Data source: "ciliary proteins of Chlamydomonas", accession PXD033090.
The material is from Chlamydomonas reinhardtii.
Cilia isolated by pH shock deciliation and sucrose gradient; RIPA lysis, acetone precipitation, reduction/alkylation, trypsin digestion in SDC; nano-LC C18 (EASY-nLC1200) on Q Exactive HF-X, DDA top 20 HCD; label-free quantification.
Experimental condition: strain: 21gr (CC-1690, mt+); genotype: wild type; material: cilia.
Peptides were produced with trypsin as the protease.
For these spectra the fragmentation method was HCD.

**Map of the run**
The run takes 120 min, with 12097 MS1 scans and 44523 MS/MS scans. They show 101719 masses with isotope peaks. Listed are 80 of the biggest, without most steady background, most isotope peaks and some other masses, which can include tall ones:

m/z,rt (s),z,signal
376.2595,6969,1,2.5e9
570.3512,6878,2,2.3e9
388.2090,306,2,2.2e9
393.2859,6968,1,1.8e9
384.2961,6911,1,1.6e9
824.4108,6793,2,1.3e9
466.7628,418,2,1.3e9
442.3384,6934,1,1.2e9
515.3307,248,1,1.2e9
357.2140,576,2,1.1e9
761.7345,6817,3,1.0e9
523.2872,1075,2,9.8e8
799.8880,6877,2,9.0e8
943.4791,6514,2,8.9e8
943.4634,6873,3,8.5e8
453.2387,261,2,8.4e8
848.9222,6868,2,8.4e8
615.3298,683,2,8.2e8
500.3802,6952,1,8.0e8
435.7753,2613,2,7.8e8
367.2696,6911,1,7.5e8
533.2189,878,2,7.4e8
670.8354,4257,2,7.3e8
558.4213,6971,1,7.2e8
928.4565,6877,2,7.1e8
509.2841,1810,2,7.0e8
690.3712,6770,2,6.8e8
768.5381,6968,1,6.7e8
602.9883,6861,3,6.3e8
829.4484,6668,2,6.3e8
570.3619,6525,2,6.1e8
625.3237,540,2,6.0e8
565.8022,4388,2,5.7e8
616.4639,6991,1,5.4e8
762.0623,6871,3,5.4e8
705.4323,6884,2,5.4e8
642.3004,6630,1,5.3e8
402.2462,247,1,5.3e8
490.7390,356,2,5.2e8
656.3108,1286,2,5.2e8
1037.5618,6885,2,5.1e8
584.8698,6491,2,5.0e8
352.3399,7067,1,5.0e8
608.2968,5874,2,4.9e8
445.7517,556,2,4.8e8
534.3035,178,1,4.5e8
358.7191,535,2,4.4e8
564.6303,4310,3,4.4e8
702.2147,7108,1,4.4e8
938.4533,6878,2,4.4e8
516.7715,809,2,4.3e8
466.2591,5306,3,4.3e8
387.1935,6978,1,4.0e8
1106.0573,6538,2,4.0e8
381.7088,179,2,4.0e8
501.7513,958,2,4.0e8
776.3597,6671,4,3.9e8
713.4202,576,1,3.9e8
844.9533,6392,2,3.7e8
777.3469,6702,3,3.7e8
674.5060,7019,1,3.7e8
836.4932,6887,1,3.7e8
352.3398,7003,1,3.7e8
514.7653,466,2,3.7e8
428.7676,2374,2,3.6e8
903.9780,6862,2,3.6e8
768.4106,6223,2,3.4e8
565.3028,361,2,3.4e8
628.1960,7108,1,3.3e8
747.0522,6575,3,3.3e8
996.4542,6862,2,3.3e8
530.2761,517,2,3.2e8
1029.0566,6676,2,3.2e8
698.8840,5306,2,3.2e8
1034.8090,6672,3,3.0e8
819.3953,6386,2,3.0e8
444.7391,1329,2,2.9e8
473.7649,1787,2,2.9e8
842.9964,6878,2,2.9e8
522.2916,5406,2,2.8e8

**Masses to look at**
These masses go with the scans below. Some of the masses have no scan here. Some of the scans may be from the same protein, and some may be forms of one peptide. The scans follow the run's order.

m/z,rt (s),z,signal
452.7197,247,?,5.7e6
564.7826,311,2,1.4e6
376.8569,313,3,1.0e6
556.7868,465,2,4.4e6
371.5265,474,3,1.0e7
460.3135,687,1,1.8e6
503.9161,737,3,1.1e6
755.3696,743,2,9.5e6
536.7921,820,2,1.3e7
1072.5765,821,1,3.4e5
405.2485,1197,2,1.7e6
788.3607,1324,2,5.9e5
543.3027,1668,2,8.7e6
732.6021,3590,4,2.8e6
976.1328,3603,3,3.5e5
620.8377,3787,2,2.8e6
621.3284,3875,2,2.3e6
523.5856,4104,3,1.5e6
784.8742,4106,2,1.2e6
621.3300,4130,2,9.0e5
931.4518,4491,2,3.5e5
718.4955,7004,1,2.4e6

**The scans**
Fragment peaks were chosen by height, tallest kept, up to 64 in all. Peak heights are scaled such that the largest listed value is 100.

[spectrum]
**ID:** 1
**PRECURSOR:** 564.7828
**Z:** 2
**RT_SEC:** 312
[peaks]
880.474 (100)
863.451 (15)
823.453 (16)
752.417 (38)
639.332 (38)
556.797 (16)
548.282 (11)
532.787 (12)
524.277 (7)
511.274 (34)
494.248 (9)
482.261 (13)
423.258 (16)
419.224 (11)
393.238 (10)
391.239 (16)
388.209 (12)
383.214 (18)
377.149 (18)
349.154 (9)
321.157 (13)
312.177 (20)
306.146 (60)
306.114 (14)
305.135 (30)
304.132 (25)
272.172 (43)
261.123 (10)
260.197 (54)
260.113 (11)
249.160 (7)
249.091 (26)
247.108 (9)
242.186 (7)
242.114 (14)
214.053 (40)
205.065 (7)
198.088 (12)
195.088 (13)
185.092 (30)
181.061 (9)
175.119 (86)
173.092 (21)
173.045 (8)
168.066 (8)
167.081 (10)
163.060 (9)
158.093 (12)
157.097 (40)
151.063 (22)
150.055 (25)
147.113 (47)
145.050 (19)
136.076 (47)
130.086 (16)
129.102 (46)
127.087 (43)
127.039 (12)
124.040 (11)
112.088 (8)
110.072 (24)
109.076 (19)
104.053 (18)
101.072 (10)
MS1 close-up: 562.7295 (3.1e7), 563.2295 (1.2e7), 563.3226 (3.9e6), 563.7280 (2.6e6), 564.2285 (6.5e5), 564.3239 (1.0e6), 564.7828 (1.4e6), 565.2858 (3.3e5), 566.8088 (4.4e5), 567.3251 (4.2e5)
Proposed sequence: TM[+15.9949]GALQQAHR
Probability correct: 99%
Could also be: none in contention
Explained peaks:
  175.119 y1
  312.177 y2
  383.214 y3
  511.274 y4
  639.332 y5
  752.417 y6
  823.453 y7
  880.474 y8
  249.091 b2
  306.114 b3
  377.149 b4
  158.093 y1-NH3
  494.248 y4-NH3
  863.451 y8-NH3
  185.092 b2-CH4SO
  242.114 b3-CH4SO
  349.154 a4
  532.787 prec-CH4SO^2
  101.072 imm(Q)
  104.053 imm(M)
  110.072 imm(H)
  112.088 imm(R-NH3)

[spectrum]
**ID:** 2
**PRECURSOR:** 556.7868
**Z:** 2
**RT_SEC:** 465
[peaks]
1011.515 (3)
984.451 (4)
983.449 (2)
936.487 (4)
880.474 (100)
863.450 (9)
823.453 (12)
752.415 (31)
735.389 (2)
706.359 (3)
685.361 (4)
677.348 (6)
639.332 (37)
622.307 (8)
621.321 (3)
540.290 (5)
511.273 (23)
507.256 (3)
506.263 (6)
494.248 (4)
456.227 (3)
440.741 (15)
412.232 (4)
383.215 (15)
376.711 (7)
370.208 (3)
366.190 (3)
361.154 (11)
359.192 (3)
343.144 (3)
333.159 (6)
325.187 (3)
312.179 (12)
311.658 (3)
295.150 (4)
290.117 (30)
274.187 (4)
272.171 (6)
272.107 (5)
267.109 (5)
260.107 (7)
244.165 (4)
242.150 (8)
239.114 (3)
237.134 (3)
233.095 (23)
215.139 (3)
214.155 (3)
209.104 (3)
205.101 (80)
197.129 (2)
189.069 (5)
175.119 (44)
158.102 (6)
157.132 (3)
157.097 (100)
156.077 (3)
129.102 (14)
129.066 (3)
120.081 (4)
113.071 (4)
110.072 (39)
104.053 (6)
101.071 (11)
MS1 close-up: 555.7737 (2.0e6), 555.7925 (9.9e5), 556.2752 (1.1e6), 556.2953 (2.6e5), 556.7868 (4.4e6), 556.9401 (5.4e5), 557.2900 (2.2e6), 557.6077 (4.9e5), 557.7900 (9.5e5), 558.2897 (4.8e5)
Against scan 1, this peptide measures about 15.99 Da lighter. Shared peaks include scan 1's y1, y2, y3, y4, y5, y6, y7 and y8. Shifted by that mass: scan 1's b2 to 233.095, b3 to 290.117, b4 to 361.154.
Proposed sequence: TMGALQQAHR
Probability correct: 99%
Could also be: none in contention
Explained peaks:
  175.119 y1
  312.179 y2
  383.215 y3
  511.273 y4
  639.332 y5
  752.415 y6
  376.711 y6^2
  823.453 y7
  412.232 y7^2
  880.474 y8
  440.741 y8^2
  1011.515 y9
  506.263 y9^2
  233.095 b2
  290.117 b3
  361.154 b4
  295.150 y2-NH3
  366.190 y3-NH3
  494.248 y4-NH3
  622.307 y5-NH3
  311.658 y5-NH3^2
  735.389 y6-NH3
  863.450 y8-NH3
  272.107 b3-H2O
  343.144 b4-H2O
  456.227 b5-H2O
  205.101 a2
  333.159 a4
  129.066 int. GA
  189.069 int. MG
  209.104 int. AH
  214.155 int. LQ-CO
  242.150 int. LQ
  260.107 int. MGA
  370.208 int. LQQ
  101.071 imm(Q)
  104.053 imm(M)
  110.072 imm(H)

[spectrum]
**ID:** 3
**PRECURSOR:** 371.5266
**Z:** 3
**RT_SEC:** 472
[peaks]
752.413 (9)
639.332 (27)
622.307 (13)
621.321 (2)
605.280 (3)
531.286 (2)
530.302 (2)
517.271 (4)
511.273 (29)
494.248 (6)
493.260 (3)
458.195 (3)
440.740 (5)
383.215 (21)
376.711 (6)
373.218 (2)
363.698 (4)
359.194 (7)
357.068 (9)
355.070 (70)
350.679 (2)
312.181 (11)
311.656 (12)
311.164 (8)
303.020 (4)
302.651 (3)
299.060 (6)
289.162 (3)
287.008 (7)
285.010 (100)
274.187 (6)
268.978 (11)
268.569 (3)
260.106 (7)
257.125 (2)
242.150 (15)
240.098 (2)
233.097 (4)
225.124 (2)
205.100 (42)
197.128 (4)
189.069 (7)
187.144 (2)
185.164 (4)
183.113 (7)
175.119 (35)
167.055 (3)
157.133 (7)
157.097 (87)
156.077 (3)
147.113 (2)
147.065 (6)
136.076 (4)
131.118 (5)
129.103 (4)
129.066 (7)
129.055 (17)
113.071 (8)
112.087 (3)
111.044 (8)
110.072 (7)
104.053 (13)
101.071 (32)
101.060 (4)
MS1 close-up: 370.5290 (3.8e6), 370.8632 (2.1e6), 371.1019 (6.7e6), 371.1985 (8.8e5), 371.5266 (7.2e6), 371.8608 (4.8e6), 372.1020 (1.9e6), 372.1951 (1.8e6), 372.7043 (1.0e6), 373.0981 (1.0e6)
The same neutral mass as scan 2, in a different charge state and at about the same time. The peaks in common include that scan's y1, y2, y3, y4, y5, y6, y6^2 and y8^2.
Proposed sequence: TMGALQQAHR
Probability correct: 99%
Could also be: none in contention
Explained peaks:
  175.119 y1
  312.181 y2
  383.215 y3
  511.273 y4
  639.332 y5
  752.413 y6
  376.711 y6^2
  440.740 y8^2
  233.097 b2
  493.260 y4-H2O
  494.248 y4-NH3
  622.307 y5-NH3
  311.656 y5-NH3^2
  205.100 a2
  242.150 int. GAL
  260.106 int. MGA
  101.071 imm(Q)
  104.053 imm(M)
  110.072 imm(H)
  112.087 imm(R-NH3)

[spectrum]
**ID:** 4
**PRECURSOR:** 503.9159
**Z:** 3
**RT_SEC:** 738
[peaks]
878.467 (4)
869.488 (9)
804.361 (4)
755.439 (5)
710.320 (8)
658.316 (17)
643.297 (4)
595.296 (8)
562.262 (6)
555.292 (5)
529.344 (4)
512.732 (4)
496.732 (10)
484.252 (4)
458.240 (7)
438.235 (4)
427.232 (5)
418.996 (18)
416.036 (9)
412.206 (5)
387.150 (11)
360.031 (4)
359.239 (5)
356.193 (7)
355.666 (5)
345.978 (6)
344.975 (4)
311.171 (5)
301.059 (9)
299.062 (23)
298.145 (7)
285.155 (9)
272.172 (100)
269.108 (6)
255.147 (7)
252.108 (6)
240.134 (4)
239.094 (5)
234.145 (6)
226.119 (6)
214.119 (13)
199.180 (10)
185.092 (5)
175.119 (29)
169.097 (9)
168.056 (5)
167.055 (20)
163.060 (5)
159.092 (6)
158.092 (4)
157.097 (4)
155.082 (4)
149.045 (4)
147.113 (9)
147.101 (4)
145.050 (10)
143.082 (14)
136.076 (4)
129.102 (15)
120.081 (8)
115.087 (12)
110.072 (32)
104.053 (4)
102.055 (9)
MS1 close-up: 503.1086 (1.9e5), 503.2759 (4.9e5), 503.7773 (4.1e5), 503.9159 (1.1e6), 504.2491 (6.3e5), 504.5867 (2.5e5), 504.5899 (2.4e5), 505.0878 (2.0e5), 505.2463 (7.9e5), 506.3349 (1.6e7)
Proposed sequence: AAAAAAAGPAEPSSDPR
Probability correct: 99%
Could also be: none in contention
Explained peaks:
  175.119 y1
  272.172 y2
  658.316 y6
  143.082 b2
  214.119 b3
  285.155 b4
  356.193 b5
  427.232 b6
  555.292 b8
  158.092 y1-NH3
  255.147 y2-NH3
  115.087 a2
  226.119 int. AGP
  387.150 int. PSSD
  102.055 imm(E)

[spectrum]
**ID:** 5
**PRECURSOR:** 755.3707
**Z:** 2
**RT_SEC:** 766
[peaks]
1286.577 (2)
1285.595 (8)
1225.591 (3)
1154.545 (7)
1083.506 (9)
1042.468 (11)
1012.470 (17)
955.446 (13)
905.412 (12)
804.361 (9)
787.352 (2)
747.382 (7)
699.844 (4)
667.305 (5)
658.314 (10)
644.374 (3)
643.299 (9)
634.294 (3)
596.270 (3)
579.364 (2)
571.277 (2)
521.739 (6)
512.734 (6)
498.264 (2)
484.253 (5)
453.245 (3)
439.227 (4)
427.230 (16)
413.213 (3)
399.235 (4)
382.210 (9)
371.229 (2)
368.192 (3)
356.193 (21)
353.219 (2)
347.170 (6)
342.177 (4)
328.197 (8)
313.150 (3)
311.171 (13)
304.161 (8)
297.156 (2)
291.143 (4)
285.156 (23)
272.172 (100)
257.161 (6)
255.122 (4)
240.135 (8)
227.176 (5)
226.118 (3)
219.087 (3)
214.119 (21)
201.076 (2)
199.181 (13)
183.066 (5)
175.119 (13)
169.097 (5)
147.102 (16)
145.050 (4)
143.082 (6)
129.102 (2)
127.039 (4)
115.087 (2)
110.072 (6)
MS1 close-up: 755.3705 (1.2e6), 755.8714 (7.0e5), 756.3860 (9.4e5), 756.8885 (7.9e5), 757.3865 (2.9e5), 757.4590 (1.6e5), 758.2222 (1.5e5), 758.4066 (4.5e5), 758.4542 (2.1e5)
Same neutral mass as scan 4, in a different charge state and at about the same time. The peaks in common include scan 4's b2, b3, b4, b5, b6, y1, y2 and y6.
Proposed sequence: AAAAAAAGPAEPSSDPR
Probability correct: 99%
Could also be: none in contention
Explained peaks:
  175.119 y1
  272.172 y2
  658.314 y6
  787.352 y7
  955.446 y9
  1012.470 y10
  1083.506 y11
  1154.545 y12
  1225.591 y13
  143.082 b2
  214.119 b3
  285.156 b4
  356.193 b5
  427.230 b6
  498.264 b7
  115.087 a2
  257.161 a4
  328.197 a5
  399.235 a6
  169.097 int. PA
  226.118 int. AGP
  297.156 int. AAGP

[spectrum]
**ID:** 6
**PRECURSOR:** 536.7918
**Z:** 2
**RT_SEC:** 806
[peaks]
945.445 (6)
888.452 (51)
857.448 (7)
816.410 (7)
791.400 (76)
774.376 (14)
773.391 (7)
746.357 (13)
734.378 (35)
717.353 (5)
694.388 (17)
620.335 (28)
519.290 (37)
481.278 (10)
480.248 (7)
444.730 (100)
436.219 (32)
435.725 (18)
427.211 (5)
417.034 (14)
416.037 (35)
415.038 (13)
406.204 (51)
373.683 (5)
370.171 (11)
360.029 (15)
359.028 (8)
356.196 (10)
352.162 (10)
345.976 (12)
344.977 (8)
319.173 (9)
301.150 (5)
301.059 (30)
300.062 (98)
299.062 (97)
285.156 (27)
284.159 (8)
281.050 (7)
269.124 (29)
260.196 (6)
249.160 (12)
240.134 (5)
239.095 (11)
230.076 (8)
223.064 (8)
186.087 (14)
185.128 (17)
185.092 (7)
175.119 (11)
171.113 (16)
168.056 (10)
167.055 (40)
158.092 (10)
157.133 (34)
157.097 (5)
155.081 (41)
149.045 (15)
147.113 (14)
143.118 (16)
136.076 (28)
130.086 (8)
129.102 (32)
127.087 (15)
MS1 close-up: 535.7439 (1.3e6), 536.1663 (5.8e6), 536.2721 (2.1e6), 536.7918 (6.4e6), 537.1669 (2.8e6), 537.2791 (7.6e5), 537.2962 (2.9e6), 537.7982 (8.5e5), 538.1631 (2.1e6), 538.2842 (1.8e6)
Proposed sequence: LAPGNTLSSGR
Probability correct: 99%
Could also be: none in contention
Explained peaks:
  175.119 y1
  319.173 y3
  406.204 y4
  519.290 y5
  620.335 y6
  734.378 y7
  791.400 y8
  888.452 y9
  444.730 y9^2
  480.248 y10^2
  185.128 b2
  158.092 y1-NH3
  717.353 y7-NH3
  773.391 y8-H2O
  774.376 y8-NH3
  435.725 y9-H2O^2
  436.219 b5-NH3
  157.133 a2
  269.124 int. PGN
  370.171 int. PGNT

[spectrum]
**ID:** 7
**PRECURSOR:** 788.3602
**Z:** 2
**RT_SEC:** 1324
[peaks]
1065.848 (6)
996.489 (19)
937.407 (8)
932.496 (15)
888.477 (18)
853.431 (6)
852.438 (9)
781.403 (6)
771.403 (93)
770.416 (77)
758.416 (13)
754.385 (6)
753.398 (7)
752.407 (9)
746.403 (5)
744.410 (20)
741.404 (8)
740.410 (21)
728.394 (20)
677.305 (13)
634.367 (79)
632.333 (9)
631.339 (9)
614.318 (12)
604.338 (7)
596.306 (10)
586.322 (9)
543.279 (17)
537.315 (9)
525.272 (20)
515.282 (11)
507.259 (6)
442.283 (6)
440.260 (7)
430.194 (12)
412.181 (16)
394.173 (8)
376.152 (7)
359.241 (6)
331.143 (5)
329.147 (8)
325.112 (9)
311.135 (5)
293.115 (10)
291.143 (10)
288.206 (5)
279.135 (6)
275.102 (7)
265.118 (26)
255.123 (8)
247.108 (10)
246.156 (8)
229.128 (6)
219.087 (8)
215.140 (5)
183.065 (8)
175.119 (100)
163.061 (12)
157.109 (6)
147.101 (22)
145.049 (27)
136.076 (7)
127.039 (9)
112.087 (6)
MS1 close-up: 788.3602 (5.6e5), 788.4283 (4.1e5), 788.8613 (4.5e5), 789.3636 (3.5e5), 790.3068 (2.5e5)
Proposed sequence: EYTDAGSAM[+15.9949]PPPPAR
Probability correct: 99%
Could also be: none in contention
Explained peaks:
  175.119 y1
  246.156 y2
  440.260 y4
  537.315 y5
  634.367 y6
  781.403 y7
  852.438 y8
  996.489 y10
  293.115 b2
  157.109 y1-H2O
  229.128 y2-NH3
  932.496 y10-CH4SO
  275.102 b2-H2O
  376.152 b3-H2O
  265.118 a2
  112.087 imm(R-NH3)
  136.076 imm(Y)

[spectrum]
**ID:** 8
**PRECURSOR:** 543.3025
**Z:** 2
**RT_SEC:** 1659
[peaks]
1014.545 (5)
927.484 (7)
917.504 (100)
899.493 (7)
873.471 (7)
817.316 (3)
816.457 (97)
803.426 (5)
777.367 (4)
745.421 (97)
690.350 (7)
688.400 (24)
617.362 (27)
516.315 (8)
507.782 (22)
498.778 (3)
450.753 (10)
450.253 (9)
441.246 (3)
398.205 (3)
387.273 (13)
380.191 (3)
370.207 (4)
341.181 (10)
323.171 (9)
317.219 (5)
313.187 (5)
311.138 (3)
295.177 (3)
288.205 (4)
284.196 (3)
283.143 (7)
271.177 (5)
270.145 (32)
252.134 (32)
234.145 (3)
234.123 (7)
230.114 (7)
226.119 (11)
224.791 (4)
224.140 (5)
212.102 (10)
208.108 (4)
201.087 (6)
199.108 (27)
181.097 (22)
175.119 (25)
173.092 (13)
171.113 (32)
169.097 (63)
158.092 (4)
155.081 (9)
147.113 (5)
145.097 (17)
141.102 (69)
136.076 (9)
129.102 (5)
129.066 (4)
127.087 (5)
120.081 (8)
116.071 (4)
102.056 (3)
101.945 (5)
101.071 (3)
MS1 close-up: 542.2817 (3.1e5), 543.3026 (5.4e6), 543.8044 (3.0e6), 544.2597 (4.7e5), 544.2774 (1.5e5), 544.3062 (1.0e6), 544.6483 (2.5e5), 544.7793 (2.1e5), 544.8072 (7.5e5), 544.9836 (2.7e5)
Proposed sequence: APTAGATEVLR
Probability correct: 99%
Could also be: none in contention
Explained peaks:
  175.119 y1
  288.205 y2
  387.273 y3
  516.315 y4
  617.362 y5
  688.400 y6
  745.421 y7
  816.457 y8
  917.504 y9
  507.782 y10^2
  169.097 b2
  270.145 b3
  341.181 b4
  398.205 b5
  158.092 y1-NH3
  271.177 y2-NH3
  899.493 y9-H2O
  450.253 y9-H2O^2
  498.778 y10-H2O^2
  252.134 b3-H2O
  323.171 b4-H2O
  380.191 b5-H2O
  141.102 a2
  313.187 a4
  370.207 a5
  101.071 int. AG-CO
  129.066 int. AG
  145.097 int. TA-CO
  155.081 int. TA-H2O
  171.113 int. PT-CO
  173.092 int. TA
  181.097 int. PT-H2O
  199.108 int. PT
  212.102 int. TAG-H2O
  230.114 int. TAG
  102.056 imm(E)
  450.753 y9-H2O^2 13C

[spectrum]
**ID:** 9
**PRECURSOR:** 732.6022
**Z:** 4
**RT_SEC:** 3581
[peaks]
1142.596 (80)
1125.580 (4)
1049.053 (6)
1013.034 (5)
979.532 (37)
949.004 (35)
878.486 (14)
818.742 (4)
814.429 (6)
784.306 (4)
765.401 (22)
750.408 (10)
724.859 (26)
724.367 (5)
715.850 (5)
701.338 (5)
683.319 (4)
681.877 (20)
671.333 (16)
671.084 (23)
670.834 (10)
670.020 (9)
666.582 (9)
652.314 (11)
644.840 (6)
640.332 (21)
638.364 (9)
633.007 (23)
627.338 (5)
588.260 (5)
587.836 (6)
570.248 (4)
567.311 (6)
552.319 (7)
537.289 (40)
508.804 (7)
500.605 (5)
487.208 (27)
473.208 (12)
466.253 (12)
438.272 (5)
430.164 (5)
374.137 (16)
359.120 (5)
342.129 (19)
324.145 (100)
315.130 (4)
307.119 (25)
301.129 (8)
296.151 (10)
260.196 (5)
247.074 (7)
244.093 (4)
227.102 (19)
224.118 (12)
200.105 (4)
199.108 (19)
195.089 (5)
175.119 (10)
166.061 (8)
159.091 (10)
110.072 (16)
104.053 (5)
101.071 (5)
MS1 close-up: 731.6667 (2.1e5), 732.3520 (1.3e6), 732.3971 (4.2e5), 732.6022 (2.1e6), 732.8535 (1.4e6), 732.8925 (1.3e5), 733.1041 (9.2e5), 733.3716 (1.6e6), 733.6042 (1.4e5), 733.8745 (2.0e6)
Proposed sequence: MDPEDGGEAQPTAQHSTASPPTVPRPPR as its M+1 isotope
Probability correct: 90%
Could also be: none in contention
Explained peaks:
  175.119 y1
  508.804 y9^2
  552.319 y10^2
  587.836 y11^2
  638.364 y12^2
  681.877 y13^2
  750.408 y14^2
  500.605 y14^3
  814.429 y15^2
  949.004 y18^2
  633.007 y18^3
  1013.034 y19^2
  818.742 y24^3
  670.834 y26^4
  247.074 b2
  101.071 imm(Q)
  104.053 imm(M)
  110.072 imm(H)
  671.084 y26^4 13C
  671.333 y26^4 13C2

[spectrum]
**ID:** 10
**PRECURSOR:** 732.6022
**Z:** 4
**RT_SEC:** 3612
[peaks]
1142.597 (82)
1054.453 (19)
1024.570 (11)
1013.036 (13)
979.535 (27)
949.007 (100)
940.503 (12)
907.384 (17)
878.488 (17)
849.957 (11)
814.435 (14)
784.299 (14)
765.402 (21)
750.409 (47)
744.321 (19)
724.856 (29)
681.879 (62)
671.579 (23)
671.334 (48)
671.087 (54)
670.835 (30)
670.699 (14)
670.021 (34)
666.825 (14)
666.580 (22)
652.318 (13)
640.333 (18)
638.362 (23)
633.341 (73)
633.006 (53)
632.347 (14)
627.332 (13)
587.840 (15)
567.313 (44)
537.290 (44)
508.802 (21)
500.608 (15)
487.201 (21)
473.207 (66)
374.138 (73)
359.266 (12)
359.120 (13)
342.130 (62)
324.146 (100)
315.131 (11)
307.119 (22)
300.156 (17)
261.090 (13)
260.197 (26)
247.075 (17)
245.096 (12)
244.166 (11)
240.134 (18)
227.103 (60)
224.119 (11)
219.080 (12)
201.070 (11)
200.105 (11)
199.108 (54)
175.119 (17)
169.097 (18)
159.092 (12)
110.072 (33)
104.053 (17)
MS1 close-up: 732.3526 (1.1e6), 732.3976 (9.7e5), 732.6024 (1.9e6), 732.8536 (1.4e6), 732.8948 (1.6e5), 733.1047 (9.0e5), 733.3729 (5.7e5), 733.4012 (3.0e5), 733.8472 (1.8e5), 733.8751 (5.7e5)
Proposed sequence: MDPEDGGEAQPTAQHSTASPPTVPRPPR as its M+1 isotope
Probability correct: 90%
Could also be: none in contention
Explained peaks:
  175.119 y1
  508.802 y9^2
  587.840 y11^2
  638.362 y12^2
  681.879 y13^2
  750.409 y14^2
  500.608 y14^3
  814.435 y15^2
  849.957 y16^2
  949.007 y18^2
  633.006 y18^3
  1013.036 y19^2
  670.835 y26^4
  247.075 b2
  219.080 a2
  315.131 int. GGEA
  342.130 int. DPE
  359.120 int. EDGG
  104.053 imm(M)
  110.072 imm(H)
  633.341 y18^3 13C
  671.087 y26^4 13C
  671.334 y26^4 13C2
  671.579 y26^4 13C3

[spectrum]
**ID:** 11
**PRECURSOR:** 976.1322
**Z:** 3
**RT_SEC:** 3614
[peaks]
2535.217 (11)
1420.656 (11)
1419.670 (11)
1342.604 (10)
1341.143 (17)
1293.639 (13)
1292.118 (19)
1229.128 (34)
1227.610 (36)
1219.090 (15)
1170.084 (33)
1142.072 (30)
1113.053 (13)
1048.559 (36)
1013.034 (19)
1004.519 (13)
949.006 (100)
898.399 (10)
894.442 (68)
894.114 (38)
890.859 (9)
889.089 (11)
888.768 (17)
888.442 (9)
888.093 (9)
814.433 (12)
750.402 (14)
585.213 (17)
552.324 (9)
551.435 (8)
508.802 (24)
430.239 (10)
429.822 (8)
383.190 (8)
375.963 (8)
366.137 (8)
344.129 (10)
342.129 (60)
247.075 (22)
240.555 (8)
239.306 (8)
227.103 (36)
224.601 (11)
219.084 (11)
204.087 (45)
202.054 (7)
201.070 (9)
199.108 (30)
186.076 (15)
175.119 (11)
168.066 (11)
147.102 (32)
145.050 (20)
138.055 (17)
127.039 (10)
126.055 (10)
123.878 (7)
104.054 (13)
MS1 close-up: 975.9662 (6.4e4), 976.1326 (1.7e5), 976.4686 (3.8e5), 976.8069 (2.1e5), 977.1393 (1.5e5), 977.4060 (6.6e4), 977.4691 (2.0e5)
Proposed sequence: MDPEDGGEAQPTAQHSTASPPTVPRPPR
Probability correct: 90%
Could also be: none in contention
Explained peaks:
  175.119 y1
  508.802 y9^2
  552.324 y10^2
  750.402 y14^2
  814.433 y15^2
  949.006 y18^2
  1013.034 y19^2
  1048.559 y20^2
  1113.053 y21^2
  1170.084 y23^2
  1227.610 y24^2
  1292.118 y25^2
  247.075 b2
  344.129 b3
  1004.519 y19-NH3^2
  1219.090 y24-NH3^2
  219.084 a2
  342.129 int. DPE
  383.190 int. SPPT
  585.213 int. PEDGGE
  104.054 imm(M)

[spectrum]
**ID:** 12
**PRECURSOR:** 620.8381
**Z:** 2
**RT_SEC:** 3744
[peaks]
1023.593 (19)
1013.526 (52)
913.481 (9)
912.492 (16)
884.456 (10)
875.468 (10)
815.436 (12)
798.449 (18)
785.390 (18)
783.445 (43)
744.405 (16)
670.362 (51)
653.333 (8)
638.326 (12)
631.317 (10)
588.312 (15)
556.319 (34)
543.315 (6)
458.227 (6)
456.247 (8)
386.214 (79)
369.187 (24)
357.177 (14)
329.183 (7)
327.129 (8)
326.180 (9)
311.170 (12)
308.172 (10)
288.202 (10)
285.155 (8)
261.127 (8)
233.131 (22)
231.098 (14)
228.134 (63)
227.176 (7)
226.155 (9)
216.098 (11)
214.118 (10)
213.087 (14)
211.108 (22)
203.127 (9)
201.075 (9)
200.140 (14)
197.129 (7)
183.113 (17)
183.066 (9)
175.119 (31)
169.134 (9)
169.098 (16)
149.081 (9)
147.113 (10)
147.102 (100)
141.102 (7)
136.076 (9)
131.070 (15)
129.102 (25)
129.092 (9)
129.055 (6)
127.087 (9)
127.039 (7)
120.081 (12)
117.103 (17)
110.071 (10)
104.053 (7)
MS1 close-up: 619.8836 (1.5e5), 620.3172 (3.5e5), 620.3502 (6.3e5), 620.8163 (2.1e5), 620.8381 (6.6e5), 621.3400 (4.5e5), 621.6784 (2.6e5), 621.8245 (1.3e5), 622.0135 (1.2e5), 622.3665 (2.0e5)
Proposed sequence: LNTELNGLPGGR
Probability correct: 99%
Could also be: none in contention
Explained peaks:
  175.119 y1
  386.214 y4
  556.319 y6
  670.362 y7
  783.445 y8
  912.492 y9
  1013.526 y10
  228.134 b2
  329.183 b3
  458.227 b4
  369.187 y4-NH3
  653.333 y7-NH3
  211.108 b2-NH3
  311.170 b3-H2O
  200.140 a2
  213.087 int. TE-H2O
  216.098 int. NT
  231.098 int. TE
  285.155 int. LNG
  357.177 int. ELN

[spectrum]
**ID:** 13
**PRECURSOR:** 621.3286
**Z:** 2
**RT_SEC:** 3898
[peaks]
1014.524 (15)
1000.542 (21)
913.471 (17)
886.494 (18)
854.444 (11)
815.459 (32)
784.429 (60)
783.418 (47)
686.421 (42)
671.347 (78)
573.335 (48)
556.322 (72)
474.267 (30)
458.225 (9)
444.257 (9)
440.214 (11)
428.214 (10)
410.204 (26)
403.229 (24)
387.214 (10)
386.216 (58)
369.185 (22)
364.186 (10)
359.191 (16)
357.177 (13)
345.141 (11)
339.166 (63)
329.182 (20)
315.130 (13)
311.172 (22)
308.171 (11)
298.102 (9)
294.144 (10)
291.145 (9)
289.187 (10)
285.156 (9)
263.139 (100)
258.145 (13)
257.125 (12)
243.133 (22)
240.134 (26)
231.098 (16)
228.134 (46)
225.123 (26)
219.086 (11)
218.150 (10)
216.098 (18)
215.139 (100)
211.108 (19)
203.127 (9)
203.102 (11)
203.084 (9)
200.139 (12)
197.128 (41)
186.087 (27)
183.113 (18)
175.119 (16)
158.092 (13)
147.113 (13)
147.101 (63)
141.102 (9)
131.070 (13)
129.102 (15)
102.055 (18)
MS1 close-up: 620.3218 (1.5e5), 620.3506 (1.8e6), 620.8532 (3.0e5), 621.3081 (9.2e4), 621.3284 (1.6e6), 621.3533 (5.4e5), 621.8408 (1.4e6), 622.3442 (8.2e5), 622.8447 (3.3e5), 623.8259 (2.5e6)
Against scan 12, this peptide measures about 0.98 Da heavier. Shared peaks include scan 12's b2, b3, b4, y1, y4 and y6. Moved by the same mass: scan 12's y7 to 671.347, y8 to 784.429, y9 to 913.471, y10 to 1014.524.
Proposed sequence: LNTELN[+0.9840]GLPGGR
Probability correct: 99%
Could also be: none in contention
Explained peaks:
  175.119 y1
  386.216 y4
  556.322 y6
  671.347 y7
  784.429 y8
  913.471 y9
  1014.524 y10
  228.134 b2
  329.182 b3
  458.225 b4
  158.092 y1-NH3
  369.185 y4-NH3
  211.108 b2-NH3
  311.172 b3-H2O
  440.214 b4-H2O
  200.139 a2
  345.141 int. NTE
  102.055 imm(E)

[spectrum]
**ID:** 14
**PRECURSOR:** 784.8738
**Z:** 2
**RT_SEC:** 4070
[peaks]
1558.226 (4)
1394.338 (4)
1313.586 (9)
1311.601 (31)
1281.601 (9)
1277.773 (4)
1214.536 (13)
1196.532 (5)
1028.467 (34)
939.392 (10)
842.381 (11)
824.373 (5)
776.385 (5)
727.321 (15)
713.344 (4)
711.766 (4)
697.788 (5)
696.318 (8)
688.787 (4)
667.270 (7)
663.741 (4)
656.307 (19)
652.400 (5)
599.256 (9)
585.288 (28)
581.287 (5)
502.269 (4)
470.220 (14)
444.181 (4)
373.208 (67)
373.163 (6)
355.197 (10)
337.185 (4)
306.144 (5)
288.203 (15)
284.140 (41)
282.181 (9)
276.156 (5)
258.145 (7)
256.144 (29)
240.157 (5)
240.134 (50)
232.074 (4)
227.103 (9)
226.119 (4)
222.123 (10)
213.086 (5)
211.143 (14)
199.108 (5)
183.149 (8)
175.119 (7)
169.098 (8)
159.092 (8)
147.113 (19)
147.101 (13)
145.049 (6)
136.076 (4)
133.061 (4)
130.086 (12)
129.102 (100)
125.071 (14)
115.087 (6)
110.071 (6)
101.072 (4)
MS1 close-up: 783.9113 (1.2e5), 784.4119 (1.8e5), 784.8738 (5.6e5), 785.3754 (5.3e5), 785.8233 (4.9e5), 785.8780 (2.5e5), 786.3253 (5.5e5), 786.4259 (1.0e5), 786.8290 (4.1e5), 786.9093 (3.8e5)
Proposed sequence: EKPWWEQPDPEK
Probability correct: 99%
Could also be: none in contention
Explained peaks:
  147.113 y1
  276.156 y2
  373.208 y3
  585.288 y5
  713.344 y6
  842.381 y7
  1028.467 y8
  1214.536 y9
  1311.601 y10
  656.307 y10^2
  258.145 b2
  355.197 b3
  1196.532 b9
  129.102 y1-H2O
  130.086 y1-NH3
  470.220 y4-H2O
  696.318 y6-NH3
  824.373 y7-H2O
  599.256 y9-NH3^2
  240.134 b2-H2O
  337.185 b3-H2O
  199.108 int. PE-CO
  213.086 int. PD
  226.119 int. QP
  227.103 int. PE
  256.144 int. PW-CO
  284.140 int. PW
  373.163 int. WW
  727.321 int. PWWEQ
  101.072 imm(Q)
  159.092 imm(W)

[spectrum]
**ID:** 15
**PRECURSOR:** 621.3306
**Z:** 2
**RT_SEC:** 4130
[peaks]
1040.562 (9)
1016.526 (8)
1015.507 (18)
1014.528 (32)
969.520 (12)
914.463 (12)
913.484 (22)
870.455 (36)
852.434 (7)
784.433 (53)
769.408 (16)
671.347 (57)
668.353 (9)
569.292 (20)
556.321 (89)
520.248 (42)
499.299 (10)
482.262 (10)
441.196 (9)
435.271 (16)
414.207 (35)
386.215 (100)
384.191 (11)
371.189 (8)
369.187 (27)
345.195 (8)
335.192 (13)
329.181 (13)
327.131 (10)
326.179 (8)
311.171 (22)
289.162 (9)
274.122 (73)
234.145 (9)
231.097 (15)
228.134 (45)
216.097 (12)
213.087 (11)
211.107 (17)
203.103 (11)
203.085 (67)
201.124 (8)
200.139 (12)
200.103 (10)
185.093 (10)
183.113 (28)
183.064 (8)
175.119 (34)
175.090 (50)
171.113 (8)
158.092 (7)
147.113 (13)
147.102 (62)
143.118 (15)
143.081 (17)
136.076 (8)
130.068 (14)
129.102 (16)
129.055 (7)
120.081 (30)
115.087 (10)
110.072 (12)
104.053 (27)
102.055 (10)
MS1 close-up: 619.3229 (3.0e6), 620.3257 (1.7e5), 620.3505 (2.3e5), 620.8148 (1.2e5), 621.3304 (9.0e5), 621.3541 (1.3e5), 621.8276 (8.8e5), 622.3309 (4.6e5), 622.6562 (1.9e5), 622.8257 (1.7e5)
The same precursor as scan 13, but 4 min later. Shared peaks include that scan's b2, b3, y1, y4, y6, y7, y8 and y10.
Proposed sequence: LNTELN[+0.9840]GLPGGR
Probability correct: 99%
Could also be: none in contention
Explained peaks:
  175.119 y1
  289.162 y3
  386.215 y4
  499.299 y5
  556.321 y6
  671.347 y7
  784.433 y8
  1014.528 y10
  228.134 b2
  329.181 b3
  158.092 y1-NH3
  369.187 y4-NH3
  211.107 b2-NH3
  311.171 b3-H2O
  441.196 b4-NH3
  200.139 a2
  102.055 imm(E)

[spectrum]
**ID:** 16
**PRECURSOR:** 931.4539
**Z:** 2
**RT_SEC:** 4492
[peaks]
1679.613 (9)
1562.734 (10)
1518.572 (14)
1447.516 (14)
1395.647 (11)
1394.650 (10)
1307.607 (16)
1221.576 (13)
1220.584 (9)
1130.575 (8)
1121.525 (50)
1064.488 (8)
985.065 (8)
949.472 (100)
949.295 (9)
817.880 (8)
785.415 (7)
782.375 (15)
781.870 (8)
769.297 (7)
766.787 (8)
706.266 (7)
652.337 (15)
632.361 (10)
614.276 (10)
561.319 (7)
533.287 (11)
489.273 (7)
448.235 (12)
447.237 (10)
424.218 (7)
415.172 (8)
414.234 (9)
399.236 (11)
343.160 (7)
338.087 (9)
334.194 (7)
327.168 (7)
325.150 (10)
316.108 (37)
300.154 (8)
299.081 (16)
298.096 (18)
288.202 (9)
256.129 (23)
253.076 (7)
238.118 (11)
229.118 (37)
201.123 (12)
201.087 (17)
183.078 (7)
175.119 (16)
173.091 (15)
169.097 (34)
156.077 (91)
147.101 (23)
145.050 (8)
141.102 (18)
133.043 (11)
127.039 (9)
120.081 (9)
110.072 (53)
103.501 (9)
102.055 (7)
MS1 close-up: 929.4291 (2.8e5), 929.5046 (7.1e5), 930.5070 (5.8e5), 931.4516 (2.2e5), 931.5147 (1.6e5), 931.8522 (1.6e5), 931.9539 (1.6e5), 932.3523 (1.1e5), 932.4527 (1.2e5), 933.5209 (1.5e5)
Proposed sequence: VEAPASSVGDPAEYGTGVR
Probability correct: 99%
Could also be: none in contention
Explained peaks:
  175.119 y1
  489.273 y5
  652.337 y6
  949.472 y9
  1064.488 y10
  1121.525 y11
  1220.584 y12
  1307.607 y13
  1394.650 y14
  1562.734 y16
  781.870 y16^2
  229.118 b2
  300.154 b3
  201.123 a2
  238.118 int. PAS-H2O
  256.129 int. PAS
  343.160 int. PASS
  102.055 imm(E)
  782.375 y16^2 13C
  1395.647 y14 13C

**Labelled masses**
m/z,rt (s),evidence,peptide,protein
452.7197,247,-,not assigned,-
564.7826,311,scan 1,TM[+15.9949]GALQQAHR,Uncharacterized protein (A0A2K3DDM6)
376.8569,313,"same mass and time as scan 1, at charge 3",TM[+15.9949]GALQQAHR,Uncharacterized protein (A0A2K3DDM6)
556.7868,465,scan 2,TMGALQQAHR,Uncharacterized protein (A0A2K3DDM6)
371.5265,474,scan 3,TMGALQQAHR,Uncharacterized protein (A0A2K3DDM6)
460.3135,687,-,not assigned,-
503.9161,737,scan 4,AAAAAAAGPAEPSSDPR,Uncharacterized protein (A0A2K3DDM6)
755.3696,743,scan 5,AAAAAAAGPAEPSSDPR,Uncharacterized protein (A0A2K3DDM6)
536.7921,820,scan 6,LAPGNTLSSGR,Uncharacterized protein (A0A2K3DDM6)
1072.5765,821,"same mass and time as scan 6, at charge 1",LAPGNTLSSGR,Uncharacterized protein (A0A2K3DDM6)
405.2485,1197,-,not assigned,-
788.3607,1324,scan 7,EYTDAGSAM[+15.9949]PPPPAR,Uncharacterized protein (A0A2K3DDM6)
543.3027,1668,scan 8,APTAGATEVLR,Uncharacterized protein (A0A2K3DDM6)
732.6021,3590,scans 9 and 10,MDPEDGGEAQPTAQHSTASPPTVPRPPR as its M+1 isotope,Uncharacterized protein (A0A2K3DDM6)
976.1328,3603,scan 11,MDPEDGGEAQPTAQHSTASPPTVPRPPR,Uncharacterized protein (A0A2K3DDM6)
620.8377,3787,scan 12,LNTELNGLPGGR,Uncharacterized protein (A0A2K3DDM6)
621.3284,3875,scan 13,LNTELN[+0.9840]GLPGGR,Uncharacterized protein (A0A2K3DDM6)
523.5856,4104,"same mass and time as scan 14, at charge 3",EKPWWEQPDPEK,Uncharacterized protein (A0A2K3DDM6)
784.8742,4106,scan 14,EKPWWEQPDPEK,Uncharacterized protein (A0A2K3DDM6)
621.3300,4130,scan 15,LNTELN[+0.9840]GLPGGR,Uncharacterized protein (A0A2K3DDM6)
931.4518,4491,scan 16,VEAPASSVGDPAEYGTGVR,Uncharacterized protein (A0A2K3DDM6)
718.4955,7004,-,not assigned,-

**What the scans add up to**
- Scans 1, 2, 3, 4, 5, 6, 7, 8, 9, 10, 11, 12, 13, 14, 15 and 16: 9 peptides of Uncharacterized protein (CHLRE_09g389150v5, A0A2K3DDM6). These scans cover residues 289-314, 318-327, 357-367, 376-415, 432-448, 666-684 and 1034-1045 of its 1287 residues.